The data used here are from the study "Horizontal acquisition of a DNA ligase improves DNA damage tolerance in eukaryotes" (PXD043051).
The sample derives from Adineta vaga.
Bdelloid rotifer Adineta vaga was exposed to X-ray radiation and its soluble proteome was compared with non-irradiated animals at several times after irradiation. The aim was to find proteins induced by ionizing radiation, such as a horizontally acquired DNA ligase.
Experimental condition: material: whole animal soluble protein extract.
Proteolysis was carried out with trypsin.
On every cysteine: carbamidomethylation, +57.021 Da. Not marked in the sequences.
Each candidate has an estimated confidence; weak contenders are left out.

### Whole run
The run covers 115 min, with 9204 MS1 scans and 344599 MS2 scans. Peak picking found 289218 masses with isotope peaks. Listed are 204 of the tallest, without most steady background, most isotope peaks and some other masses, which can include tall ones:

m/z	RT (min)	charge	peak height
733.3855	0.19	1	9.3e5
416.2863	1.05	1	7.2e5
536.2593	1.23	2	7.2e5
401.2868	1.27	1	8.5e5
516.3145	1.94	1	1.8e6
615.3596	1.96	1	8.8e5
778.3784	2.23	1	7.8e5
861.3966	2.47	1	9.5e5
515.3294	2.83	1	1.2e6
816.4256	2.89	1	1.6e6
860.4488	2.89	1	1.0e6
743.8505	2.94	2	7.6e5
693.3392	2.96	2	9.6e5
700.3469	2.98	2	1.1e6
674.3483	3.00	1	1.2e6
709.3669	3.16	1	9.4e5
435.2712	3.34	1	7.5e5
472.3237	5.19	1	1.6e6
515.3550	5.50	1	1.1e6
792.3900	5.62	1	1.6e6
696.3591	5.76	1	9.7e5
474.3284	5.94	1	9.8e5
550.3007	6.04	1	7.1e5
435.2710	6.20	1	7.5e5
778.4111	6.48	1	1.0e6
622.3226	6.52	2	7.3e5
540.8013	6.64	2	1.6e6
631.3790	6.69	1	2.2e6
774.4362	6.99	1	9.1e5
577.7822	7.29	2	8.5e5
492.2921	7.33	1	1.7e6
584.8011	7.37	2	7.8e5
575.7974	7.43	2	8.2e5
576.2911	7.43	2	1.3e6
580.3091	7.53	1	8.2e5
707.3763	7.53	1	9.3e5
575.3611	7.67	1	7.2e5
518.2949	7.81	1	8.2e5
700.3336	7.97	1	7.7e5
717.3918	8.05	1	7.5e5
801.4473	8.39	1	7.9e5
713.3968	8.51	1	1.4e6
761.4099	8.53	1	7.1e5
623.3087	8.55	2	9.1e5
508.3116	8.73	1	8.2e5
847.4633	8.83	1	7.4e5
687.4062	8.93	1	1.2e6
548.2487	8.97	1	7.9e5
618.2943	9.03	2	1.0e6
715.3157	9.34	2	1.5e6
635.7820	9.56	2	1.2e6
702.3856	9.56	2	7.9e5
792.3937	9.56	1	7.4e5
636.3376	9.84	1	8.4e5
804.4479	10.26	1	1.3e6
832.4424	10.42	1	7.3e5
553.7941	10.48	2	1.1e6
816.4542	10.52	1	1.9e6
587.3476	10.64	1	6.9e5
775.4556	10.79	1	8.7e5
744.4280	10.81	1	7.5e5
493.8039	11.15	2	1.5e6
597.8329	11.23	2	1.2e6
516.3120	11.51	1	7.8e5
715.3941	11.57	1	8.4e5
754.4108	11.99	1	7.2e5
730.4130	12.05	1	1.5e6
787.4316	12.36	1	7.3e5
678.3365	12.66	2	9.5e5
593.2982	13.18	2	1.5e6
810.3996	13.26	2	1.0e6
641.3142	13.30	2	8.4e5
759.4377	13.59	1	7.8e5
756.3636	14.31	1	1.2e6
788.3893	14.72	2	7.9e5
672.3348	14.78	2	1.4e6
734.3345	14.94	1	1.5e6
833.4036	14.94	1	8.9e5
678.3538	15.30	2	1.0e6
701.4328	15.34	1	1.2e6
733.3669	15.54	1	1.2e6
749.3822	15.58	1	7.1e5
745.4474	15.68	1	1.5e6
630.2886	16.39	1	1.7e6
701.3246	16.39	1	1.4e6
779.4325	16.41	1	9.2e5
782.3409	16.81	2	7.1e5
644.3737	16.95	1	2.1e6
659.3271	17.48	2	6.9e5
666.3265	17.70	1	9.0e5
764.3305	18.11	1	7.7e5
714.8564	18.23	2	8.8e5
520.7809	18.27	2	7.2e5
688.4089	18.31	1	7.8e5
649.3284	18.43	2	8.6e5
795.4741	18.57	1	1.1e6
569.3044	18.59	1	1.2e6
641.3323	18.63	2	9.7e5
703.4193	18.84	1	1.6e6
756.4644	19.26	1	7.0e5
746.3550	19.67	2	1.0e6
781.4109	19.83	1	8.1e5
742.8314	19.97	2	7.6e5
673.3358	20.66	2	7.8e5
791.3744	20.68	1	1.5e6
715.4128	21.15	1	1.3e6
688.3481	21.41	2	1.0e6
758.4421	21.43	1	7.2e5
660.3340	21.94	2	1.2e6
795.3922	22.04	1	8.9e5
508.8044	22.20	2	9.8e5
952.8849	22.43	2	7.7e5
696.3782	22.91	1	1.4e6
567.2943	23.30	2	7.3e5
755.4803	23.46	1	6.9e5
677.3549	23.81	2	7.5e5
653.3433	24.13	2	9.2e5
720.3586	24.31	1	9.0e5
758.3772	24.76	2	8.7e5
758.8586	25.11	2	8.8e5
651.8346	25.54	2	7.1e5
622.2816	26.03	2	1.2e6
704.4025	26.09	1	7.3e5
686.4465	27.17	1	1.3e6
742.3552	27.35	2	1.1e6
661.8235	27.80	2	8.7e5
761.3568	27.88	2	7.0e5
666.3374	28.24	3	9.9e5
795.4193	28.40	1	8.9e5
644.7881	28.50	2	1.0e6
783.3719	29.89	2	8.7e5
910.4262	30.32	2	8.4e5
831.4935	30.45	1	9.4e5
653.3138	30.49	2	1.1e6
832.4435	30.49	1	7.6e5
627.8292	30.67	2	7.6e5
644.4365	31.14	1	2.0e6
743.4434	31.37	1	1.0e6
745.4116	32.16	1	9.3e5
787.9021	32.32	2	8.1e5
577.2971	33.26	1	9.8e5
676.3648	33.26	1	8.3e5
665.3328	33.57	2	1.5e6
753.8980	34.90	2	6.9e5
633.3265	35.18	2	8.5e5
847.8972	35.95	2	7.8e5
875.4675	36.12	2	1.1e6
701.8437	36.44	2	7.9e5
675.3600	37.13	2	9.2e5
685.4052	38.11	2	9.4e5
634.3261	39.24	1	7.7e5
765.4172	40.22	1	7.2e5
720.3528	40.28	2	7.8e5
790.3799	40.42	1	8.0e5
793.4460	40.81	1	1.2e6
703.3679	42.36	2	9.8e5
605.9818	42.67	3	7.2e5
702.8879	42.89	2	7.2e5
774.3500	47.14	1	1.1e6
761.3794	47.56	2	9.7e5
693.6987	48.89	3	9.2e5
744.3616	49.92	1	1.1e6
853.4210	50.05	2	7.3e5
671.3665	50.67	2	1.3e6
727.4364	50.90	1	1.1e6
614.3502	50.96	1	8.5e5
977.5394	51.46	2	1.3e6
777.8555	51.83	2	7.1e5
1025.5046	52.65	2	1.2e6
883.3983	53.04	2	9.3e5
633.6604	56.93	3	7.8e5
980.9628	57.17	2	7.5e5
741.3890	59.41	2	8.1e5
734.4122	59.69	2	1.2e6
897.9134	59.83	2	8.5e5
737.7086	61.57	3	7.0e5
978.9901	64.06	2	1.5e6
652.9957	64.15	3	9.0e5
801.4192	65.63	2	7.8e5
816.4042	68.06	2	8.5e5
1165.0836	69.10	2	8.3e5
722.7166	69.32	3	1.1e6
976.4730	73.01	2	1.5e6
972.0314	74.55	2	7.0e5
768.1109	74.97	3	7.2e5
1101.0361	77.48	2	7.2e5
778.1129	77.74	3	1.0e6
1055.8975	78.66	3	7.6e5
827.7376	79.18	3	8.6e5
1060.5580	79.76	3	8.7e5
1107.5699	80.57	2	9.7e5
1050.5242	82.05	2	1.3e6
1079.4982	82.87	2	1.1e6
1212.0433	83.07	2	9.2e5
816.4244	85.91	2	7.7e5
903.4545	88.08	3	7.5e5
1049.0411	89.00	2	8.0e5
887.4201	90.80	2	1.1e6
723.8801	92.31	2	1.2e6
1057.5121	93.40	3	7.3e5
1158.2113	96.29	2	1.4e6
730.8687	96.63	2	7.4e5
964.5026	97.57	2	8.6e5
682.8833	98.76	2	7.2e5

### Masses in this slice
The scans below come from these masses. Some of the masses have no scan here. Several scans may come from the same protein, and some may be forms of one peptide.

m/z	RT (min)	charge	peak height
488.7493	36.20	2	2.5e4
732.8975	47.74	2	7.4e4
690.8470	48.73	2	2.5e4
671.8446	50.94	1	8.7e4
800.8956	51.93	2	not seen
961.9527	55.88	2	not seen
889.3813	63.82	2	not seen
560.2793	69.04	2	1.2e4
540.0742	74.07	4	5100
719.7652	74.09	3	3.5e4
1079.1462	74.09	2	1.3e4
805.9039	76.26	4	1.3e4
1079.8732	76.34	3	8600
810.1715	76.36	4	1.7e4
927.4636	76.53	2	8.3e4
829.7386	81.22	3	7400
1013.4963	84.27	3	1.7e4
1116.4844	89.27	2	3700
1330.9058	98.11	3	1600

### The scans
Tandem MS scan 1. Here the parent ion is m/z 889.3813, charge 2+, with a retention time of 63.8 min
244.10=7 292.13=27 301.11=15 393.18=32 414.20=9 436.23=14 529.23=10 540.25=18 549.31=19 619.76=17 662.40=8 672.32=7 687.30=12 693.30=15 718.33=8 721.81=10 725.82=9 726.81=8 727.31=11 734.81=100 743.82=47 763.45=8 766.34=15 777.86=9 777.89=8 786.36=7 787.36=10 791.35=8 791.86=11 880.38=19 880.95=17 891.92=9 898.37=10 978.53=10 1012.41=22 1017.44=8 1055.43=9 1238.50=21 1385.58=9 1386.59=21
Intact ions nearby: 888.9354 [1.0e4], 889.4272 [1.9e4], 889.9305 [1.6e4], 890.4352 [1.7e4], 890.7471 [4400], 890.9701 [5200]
Top hit: NEGIDMTHNPEFTIC [almost certain]
From: Lysine--tRNA ligase (EDS130_LOCUS16920, A0A814JPI1, Adineta ricciae)
Peak labels: 292.13 (y2+); 393.18 (y3+); 540.25 (y4+); 766.34 (y6+); 880.38 (y7+); 1017.44 (y8+); 244.10 (b2+); 301.11 (b3+); 414.20 (b4+); 529.23 (b5+); 898.37 (b8+); 1012.41 (b9+); 1238.50 (b11+); 619.76 (b11++); 1385.58 (b12+); 693.30 (b12++); 743.82 (b13++); 734.81 (b13-H2O++); 791.35 (b14-H2O++); 791.86 (b14-NH3++)

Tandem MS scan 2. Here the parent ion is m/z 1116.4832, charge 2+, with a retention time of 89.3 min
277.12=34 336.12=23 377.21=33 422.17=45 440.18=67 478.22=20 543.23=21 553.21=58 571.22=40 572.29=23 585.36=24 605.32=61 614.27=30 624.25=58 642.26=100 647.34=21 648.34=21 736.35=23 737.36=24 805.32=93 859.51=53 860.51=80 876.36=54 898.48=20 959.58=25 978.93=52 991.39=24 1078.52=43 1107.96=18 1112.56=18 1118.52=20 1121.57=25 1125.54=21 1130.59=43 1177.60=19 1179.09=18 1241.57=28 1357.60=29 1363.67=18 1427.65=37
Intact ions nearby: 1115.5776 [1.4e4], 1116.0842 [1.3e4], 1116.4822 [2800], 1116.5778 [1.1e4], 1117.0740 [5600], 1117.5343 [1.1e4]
Top hit: EFYMAYADYNDLMDLTEK [almost certain]
From: Lysine--tRNA ligase (EDS130_LOCUS16920, A0A814JPI1, Adineta ricciae)
Peak labels: 377.21 (y3+); 605.32 (y5+); 736.35 (y6+); 1078.52 (y9+); 1241.57 (y10+); 1427.65 (y12+); 277.12 (b2+); 440.18 (b3+); 571.22 (b4+); 642.26 (b5+); 805.32 (b6+); 876.36 (b7+); 991.39 (b8+); 422.17 (b3-H2O+); 553.21 (b4-H2O+); 624.25 (b5-H2O+); 543.23 (a4+); 614.27 (a5+); 1107.96 (precursor-NH3++)

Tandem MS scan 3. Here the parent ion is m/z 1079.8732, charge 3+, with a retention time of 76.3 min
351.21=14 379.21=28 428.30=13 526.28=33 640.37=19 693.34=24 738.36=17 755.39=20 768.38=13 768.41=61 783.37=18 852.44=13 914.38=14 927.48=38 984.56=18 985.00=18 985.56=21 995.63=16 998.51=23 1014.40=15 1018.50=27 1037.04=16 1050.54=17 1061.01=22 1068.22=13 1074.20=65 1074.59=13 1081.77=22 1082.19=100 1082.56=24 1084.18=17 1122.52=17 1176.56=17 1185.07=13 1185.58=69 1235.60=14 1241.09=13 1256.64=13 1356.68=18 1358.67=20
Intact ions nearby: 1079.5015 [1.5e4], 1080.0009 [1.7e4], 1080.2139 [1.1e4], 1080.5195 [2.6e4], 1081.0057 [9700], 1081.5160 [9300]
Top hit: LAGHFLETQCLNPTFLCNHPQLMSPLAK [about even]
From: Lysine--tRNA ligase (EDS130_LOCUS16920, A0A814JPI1, Adineta ricciae), if the peptide is right
Peak labels: 984.56 (y9+); 927.48 (y16++); 1185.07 (y20++); 1235.60 (y21++); 1356.68 (y23++); 1018.50 (y26+++); 379.21 (b4+); 526.28 (b5+); 768.41 (b7+); 1176.56 (y20-NH3++); 783.37 (b14-NH3++); 351.21 (a4+); 1074.20 (precursor-NH3+++); 985.56 (y9+ isotope)

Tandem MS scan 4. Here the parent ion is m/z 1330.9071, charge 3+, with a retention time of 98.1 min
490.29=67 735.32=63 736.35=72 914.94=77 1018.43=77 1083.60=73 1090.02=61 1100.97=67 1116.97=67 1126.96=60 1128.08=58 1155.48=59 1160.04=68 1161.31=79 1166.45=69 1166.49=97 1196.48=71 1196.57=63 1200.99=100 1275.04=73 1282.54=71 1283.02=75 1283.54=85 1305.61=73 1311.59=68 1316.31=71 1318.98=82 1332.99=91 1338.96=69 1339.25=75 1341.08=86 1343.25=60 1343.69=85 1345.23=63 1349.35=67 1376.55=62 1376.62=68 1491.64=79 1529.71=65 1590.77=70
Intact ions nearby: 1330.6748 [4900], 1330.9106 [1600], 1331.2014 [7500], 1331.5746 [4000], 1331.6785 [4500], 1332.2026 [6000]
Top hit: NEGIDMTHNPEFTICEFYMAYADYNDLMDLTEK [about even]
From: Lysine--tRNA ligase (EDS130_LOCUS16920, A0A814JPI1, Adineta ricciae), if the peptide is right
Peak labels: 490.29 (y4+); 736.35 (y6+); 1196.48 (y19++); 1018.43 (b17++); 1200.99 (b20++); 1282.54 (b21++); 735.32 (b13-NH3++)

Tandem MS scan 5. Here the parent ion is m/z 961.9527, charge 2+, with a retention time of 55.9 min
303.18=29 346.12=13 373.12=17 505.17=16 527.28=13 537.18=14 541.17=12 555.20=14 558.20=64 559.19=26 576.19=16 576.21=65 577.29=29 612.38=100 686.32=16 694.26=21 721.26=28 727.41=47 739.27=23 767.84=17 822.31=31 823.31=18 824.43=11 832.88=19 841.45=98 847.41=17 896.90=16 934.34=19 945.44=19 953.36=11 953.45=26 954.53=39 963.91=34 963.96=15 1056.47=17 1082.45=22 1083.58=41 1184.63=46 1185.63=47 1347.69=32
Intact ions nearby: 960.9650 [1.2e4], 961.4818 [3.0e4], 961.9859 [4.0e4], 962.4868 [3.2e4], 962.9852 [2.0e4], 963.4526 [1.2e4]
Top hit: ETCNAYTELNDPLVQR [more likely than not]; alternatively ETCNAYTELNDPIVQR [less likely]
Leucine and isoleucine cannot be told apart here.
From: Lysine--tRNA ligase (EDS130_LOCUS16920, A0A814JPI1, Adineta ricciae)
Peak labels (first sequence): 303.18 (y2+); 612.38 (y5+); 727.41 (y6+); 841.45 (y7+); 954.53 (y8+); 1083.58 (y9+); 1184.63 (y10+); 1347.69 (y11+); 505.17 (b4+); 576.21 (b5+); 739.27 (b6+); 1082.45 (b9+); 824.43 (y7-NH3+); 373.12 (b3-H2O+); 558.20 (b5-H2O+); 721.26 (b6-H2O+); 822.31 (b7-H2O+); 953.45 (precursor-NH3++); 346.12 (internal CNA); 1185.63 (y10+ isotope)

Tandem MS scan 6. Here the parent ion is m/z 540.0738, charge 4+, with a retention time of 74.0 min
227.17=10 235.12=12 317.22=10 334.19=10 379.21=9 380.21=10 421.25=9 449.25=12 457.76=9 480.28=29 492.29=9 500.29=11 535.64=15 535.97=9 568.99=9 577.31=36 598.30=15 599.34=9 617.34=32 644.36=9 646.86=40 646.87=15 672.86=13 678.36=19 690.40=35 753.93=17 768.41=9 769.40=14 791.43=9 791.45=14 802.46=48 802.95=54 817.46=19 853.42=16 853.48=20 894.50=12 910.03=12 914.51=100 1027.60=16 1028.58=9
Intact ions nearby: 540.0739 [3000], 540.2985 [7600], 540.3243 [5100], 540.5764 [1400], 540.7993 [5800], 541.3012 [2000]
Top hit: LIILTPTLHQLPSLHYGLK [almost certain]
From: Lysine--tRNA ligase (EDS130_LOCUS16920, A0A814JPI1, Adineta ricciae)
Peak labels: 317.22 (y3+); 480.28 (y4+); 617.34 (y5+); 817.46 (y7+); 914.51 (y8+); 457.76 (y8++); 1027.60 (y9+); 646.86 (y11++); 753.93 (y13++); 802.46 (y14++); 568.99 (y15+++); 227.17 (b2+); 449.25 (y8-NH3++); 379.21 (internal LHQ); 577.31 (internal PTLHQ); 598.30 (internal PSLHY); 690.40 (internal PTLHQL); 802.95 (y14++ isotope)

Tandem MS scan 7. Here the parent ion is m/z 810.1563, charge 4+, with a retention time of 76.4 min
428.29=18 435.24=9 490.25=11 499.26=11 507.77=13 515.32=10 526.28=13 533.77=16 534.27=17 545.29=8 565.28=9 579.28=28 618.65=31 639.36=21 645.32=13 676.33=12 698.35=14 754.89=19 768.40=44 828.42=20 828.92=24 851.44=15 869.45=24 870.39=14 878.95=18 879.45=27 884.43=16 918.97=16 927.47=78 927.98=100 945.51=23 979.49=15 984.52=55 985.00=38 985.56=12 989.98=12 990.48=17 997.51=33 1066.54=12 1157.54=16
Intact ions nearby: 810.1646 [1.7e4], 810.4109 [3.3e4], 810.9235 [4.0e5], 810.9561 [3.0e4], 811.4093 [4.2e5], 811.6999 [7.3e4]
Top hit: LAGHFLETQCLNPTFLCNHPQLMSPLAK [highly likely]
From: Lysine--tRNA ligase (EDS130_LOCUS16920, A0A814JPI1, Adineta ricciae)
Peak labels: 428.29 (y4+); 515.32 (y5+); 698.35 (y12++); 754.89 (y13++); 828.42 (y14++); 878.95 (y15++); 927.47 (y16++); 618.65 (y16+++); 526.28 (b5+); 639.36 (b6+); 768.40 (b7+); 869.45 (b8+); 997.51 (b9+); 499.26 (b9++); 1157.54 (b10+); 579.28 (b10++); 918.97 (y16-NH3++); 851.44 (b8-H2O+); 979.49 (b9-H2O+); 490.25 (b9-H2O++); 828.92 (y14++ isotope); 879.45 (y15++ isotope); 927.98 (y16++ isotope)

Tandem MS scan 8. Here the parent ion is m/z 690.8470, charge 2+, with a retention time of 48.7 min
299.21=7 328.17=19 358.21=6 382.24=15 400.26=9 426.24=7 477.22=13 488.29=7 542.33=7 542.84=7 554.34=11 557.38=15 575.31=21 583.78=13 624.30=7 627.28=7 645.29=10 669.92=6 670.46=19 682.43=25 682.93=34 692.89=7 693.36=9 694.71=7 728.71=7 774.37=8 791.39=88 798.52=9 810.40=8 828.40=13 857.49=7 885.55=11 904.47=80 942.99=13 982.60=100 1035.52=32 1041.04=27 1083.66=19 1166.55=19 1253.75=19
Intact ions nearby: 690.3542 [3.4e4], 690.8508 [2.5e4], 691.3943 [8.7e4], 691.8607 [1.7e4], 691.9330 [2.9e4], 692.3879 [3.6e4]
Top hit: LTMMLTDSNNIK [almost certain]
From: Lysine--tRNA ligase (EDS130_LOCUS16920, A0A814JPI1, Adineta ricciae)
Peak labels: 488.29 (y4+); 575.31 (y5+); 791.39 (y7+); 904.47 (y8+); 1035.52 (y9+); 1166.55 (y10+); 583.78 (y10++); 477.22 (b4+); 774.37 (y7-NH3+); 328.17 (b3-H2O+)

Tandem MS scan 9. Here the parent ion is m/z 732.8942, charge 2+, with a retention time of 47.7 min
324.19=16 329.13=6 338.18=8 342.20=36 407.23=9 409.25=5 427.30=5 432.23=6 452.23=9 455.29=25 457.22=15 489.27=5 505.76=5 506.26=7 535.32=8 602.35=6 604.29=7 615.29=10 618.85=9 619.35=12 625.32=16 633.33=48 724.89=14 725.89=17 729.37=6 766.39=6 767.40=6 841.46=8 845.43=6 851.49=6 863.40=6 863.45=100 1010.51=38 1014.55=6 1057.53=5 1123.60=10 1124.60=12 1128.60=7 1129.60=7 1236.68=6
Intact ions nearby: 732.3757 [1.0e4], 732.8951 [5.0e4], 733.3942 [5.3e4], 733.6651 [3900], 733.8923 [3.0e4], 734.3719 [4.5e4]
Top hit: EVLLFPACKPYK [highly likely]
From: Lysine--tRNA ligase (EDS130_LOCUS16920, A0A814JPI1, Adineta ricciae)
Peak labels: 407.23 (y3+); 535.32 (y4+); 766.39 (y6+); 863.45 (y7+); 432.23 (y7++); 1010.51 (y8+); 505.76 (y8++); 1123.60 (y9+); 1236.68 (y10+); 618.85 (y10++); 342.20 (b3+); 455.29 (b4+); 602.35 (b5+); 324.19 (b3-H2O+); 427.30 (a4+); 329.13 (internal PAC); 457.22 (internal PACK); 619.35 (y10++ isotope); 1124.60 (y9+ isotope)

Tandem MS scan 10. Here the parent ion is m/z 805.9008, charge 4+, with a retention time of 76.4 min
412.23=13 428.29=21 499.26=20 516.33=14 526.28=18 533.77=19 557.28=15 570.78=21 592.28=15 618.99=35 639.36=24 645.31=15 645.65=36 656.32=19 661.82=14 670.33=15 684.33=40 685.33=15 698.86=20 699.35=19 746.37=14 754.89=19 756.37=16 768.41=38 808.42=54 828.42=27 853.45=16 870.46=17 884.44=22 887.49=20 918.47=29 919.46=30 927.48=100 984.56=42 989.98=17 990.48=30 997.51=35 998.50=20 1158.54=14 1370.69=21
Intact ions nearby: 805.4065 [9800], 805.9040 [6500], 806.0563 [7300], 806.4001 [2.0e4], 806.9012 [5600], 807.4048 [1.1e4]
Top hit: LAGHFLETQCLN(-nh3)PTFLCNHPQLMSPLAK [less likely]
From: Lysine--tRNA ligase (EDS130_LOCUS16920, A0A814JPI1, Adineta ricciae), if the peptide is right
Peak labels: 428.29 (y4+); 887.49 (y8+); 984.56 (y9+); 754.89 (y13++); 828.42 (y14++); 927.48 (y16++); 526.28 (b5+); 639.36 (b6+); 768.41 (b7+); 997.51 (b9+); 499.26 (b9++); 684.33 (b12++); 746.37 (y13-NH3++); 918.47 (y16-H2O++); 1158.54 (b20-H2O++)

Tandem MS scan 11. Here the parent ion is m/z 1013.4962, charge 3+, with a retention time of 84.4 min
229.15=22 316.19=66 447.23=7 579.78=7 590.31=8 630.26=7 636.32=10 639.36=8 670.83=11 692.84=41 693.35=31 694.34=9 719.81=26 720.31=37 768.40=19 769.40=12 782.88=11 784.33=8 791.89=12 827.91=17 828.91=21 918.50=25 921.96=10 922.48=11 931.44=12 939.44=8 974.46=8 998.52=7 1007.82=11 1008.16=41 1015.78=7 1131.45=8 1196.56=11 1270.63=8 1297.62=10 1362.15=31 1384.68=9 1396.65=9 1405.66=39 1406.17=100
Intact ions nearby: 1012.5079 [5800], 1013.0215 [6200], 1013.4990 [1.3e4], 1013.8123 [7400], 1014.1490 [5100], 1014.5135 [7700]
Relative to scan 7, the neutral mass is about 199.13 Da lighter. Recurring here: that scan's b6+ and b7+. Moved by the same mass, divided by the ion's charge: that scan's y4+ to 229.15 (y2+ here), y5+ to 316.19 (y3+ here), y16++ to 827.91 (y14++ here).
Top hit: LAGHFLETQCLNPTFLCNHPQLMSPL [highly likely]
From: Lysine--tRNA ligase (EDS130_LOCUS16920, A0A814JPI1, Adineta ricciae)
Peak labels: 229.15 (y2+); 316.19 (y3+); 447.23 (y4+); 922.48 (y8+); 1196.56 (y10+); 827.91 (y14++); 639.36 (b6+); 768.40 (b7+); 1270.63 (b11+); 1384.68 (b12+); 692.84 (b12++); 791.89 (b14++); 921.96 (b16++); 1362.15 (b23++); 1405.66 (b24++); 782.88 (b14-H2O++); 1396.65 (b24-H2O++); 1007.82 (precursor-NH3+++); 1406.17 (b24++ isotope)

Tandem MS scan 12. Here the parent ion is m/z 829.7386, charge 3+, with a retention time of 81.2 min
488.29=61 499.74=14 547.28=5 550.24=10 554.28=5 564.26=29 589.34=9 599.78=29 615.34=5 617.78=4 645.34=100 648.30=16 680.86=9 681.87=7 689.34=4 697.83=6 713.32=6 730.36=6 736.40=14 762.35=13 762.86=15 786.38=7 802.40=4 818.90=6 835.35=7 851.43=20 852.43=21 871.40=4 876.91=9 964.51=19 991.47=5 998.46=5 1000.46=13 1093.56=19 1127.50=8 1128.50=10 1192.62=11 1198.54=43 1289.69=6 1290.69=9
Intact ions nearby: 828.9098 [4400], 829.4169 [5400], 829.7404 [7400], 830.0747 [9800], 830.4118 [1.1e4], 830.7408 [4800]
Top hit: IAYHMNGPDQAPVEIDFTPPFK [highly likely]
From: Lysine--tRNA ligase (EDS130_LOCUS16920, A0A814JPI1, Adineta ricciae)
Peak labels: 488.29 (y4+); 589.34 (y5+); 736.40 (y6+); 851.43 (y7+); 964.51 (y8+); 1093.56 (y9+); 547.28 (y9++); 1192.62 (y10+); 1289.69 (y11+); 645.34 (y11++); 680.86 (y12++); 802.40 (y14++); 1127.50 (b10+); 564.26 (b10++); 1198.54 (b11+); 599.78 (b11++); 648.30 (b12++); 697.83 (b13++); 762.35 (b14++); 818.90 (b15++); 1000.46 (b18++); 991.47 (b18-H2O++); 554.28 (internal PVEID); 762.86 (b14++ isotope); 852.43 (y7+ isotope); 1128.50 (b10+ isotope); 1290.69 (y11+ isotope)

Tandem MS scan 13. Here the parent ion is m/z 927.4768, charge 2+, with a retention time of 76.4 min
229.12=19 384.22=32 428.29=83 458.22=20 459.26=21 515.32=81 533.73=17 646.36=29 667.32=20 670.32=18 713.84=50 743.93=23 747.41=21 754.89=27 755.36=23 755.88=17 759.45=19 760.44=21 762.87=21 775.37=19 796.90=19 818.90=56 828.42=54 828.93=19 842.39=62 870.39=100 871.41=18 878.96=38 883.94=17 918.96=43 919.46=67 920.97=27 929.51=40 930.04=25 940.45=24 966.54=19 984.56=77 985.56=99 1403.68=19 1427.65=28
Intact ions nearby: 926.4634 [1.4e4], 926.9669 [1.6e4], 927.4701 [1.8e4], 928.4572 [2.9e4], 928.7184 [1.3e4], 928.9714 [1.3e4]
Compared with scan 7, the neutral mass is about 1383.66 Da lighter. Recurring here: that scan's y4+, y5+, y13++, y14++ and y15++.
Top hit: PTFLCNHPQLMSPLAK [almost certain]
From: Lysine--tRNA ligase (EDS130_LOCUS16920, A0A814JPI1, Adineta ricciae)
Peak labels: 428.29 (y4+); 515.32 (y5+); 646.36 (y6+); 759.45 (y7+); 984.56 (y9+); 754.89 (y13++); 828.42 (y14++); 878.96 (y15++); 459.26 (b4+); 870.39 (b7+); 670.32 (b11++); 713.84 (b12++); 818.90 (b14++); 966.54 (y9-H2O+); 918.96 (precursor-NH3++)

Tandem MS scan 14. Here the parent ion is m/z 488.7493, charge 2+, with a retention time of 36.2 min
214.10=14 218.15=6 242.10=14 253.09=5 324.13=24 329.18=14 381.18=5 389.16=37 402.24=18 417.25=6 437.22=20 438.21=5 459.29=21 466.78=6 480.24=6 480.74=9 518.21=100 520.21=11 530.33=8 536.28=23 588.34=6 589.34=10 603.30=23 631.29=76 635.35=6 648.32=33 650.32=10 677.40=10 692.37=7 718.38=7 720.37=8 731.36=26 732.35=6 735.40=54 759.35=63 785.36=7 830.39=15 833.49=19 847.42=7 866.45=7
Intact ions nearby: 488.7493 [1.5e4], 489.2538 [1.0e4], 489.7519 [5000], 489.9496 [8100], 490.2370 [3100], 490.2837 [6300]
Top hit: unknown

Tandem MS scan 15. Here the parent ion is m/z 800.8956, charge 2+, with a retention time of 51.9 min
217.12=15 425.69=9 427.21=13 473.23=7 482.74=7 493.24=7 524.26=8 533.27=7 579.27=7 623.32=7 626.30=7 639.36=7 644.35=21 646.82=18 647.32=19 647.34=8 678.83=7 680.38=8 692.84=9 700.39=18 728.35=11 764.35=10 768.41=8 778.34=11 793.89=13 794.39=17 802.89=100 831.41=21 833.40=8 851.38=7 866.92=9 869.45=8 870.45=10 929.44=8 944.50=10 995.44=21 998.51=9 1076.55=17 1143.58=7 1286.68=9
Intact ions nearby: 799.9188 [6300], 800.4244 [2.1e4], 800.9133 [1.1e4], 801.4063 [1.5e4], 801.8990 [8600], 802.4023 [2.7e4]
Against scan 11, this peptide measures about 1437.69 Da lighter. The peaks in common include scan 11's b6+, b7+ and b12++.
Top hit: LAGHFLETQCLNPT [more likely than not]
From: Lysine--tRNA ligase (EDS130_LOCUS16920, A0A814JPI1, Adineta ricciae), if the peptide is right
Peak labels: 217.12 (y2+); 833.40 (y7+); 639.36 (b6+); 768.41 (b7+); 869.45 (b8+); 579.27 (b10++); 692.84 (b12++)

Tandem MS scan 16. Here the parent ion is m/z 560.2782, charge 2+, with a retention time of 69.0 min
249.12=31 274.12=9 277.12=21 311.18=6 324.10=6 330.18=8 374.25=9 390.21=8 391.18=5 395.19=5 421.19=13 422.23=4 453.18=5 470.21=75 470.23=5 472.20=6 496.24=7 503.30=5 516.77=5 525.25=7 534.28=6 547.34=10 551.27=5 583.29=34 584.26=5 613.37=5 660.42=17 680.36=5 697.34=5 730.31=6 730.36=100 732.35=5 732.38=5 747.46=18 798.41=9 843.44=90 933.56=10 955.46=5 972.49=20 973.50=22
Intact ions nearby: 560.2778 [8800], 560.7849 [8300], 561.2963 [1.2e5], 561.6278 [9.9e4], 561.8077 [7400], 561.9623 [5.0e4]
Top hit: FELFICYK [almost certain]
From: Lysine--tRNA ligase (EDS130_LOCUS16920, A0A814JPI1, Adineta ricciae)
Peak labels: 470.21 (y3+); 583.29 (y4+); 730.36 (y5+); 843.44 (y6+); 422.23 (y6++); 972.49 (y7+); 277.12 (b2+); 390.21 (b3+); 453.18 (y3-NH3+); 955.46 (y7-NH3+); 249.12 (a2+); 551.27 (precursor-H2O++); 274.12 (internal IC); 374.25 (internal LFI); 421.19 (internal FIC); 584.26 (internal FICY); 973.50 (y7+ isotope)

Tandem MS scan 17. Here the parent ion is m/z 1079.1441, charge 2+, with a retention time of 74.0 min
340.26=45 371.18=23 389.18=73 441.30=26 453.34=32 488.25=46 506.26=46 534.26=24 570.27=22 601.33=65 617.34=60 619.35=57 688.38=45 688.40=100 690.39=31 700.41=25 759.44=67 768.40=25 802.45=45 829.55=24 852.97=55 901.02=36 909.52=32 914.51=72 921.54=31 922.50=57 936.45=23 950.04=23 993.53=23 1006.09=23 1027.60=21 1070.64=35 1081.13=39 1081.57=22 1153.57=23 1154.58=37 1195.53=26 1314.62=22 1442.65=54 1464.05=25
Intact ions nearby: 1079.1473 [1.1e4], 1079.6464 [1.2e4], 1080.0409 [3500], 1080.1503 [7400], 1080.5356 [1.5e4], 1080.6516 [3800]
Same neutral mass as scan 6, at another charge and at about the same time. Recurring here: scan 6's y5+, y8+, y9+ and y14++.
Top hit: LIILTPTLHQLPSLHYGLK [highly likely]
From: Lysine--tRNA ligase (EDS130_LOCUS16920, A0A814JPI1, Adineta ricciae)
Peak labels: 617.34 (y5+); 914.51 (y8+); 1027.60 (y9+); 802.45 (y14++); 852.97 (y15++); 909.52 (y16++); 340.26 (b3+); 453.34 (b4+); 1006.09 (b18++); 901.02 (y16-NH3++); 1070.64 (precursor-NH3++)

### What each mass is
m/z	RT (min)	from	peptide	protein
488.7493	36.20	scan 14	not assigned	-
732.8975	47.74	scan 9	EVLLFPACKPYK	Lysine--tRNA ligase (A0A814JPI1)
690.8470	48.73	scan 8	LTMMLTDSNNIK	Lysine--tRNA ligase (A0A814JPI1)
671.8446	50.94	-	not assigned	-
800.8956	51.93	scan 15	LAGHFLETQCLNPT (uncertain)	Lysine--tRNA ligase (A0A814JPI1), if the peptide is right
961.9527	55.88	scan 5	ETCNAYTELNDPLVQR (I or L uncertain)	Lysine--tRNA ligase (A0A814JPI1)
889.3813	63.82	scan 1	NEGIDMTHNPEFTIC	Lysine--tRNA ligase (A0A814JPI1)
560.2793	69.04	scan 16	FELFICYK	Lysine--tRNA ligase (A0A814JPI1)
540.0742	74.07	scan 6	LIILTPTLHQLPSLHYGLK	Lysine--tRNA ligase (A0A814JPI1)
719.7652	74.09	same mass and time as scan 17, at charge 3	LIILTPTLHQLPSLHYGLK	Lysine--tRNA ligase (A0A814JPI1)
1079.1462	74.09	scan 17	LIILTPTLHQLPSLHYGLK	Lysine--tRNA ligase (A0A814JPI1)
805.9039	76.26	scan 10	LAGHFLETQCLN(-nh3)PTFLCNHPQLMSPLAK (only a guess)	Lysine--tRNA ligase (A0A814JPI1), if the peptide is right
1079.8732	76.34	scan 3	LAGHFLETQCLNPTFLCNHPQLMSPLAK (uncertain)	Lysine--tRNA ligase (A0A814JPI1), if the peptide is right
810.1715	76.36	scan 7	LAGHFLETQCLNPTFLCNHPQLMSPLAK	Lysine--tRNA ligase (A0A814JPI1)
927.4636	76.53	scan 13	PTFLCNHPQLMSPLAK	Lysine--tRNA ligase (A0A814JPI1)
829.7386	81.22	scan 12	IAYHMNGPDQAPVEIDFTPPFK	Lysine--tRNA ligase (A0A814JPI1)
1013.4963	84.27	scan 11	LAGHFLETQCLNPTFLCNHPQLMSPL	Lysine--tRNA ligase (A0A814JPI1)
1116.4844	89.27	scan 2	EFYMAYADYNDLMDLTEK	Lysine--tRNA ligase (A0A814JPI1)
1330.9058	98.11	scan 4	NEGIDMTHNPEFTICEFYMAYADYNDLMDLTEK (uncertain)	Lysine--tRNA ligase (A0A814JPI1), if the peptide is right

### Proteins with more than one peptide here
- Scans 1, 2, 5, 6, 7, 8, 9, 11, 12, 13, 16 and 17: 11 peptides of Lysine--tRNA ligase (EDS130_LOCUS16920, A0A814JPI1, Adineta ricciae). These scans cover residues 559-577, 680-712, 727-748, 803-830, 842-865 and 910-933 of its 957 residues. Scans 3, 4, 10 and 15 may belong here too.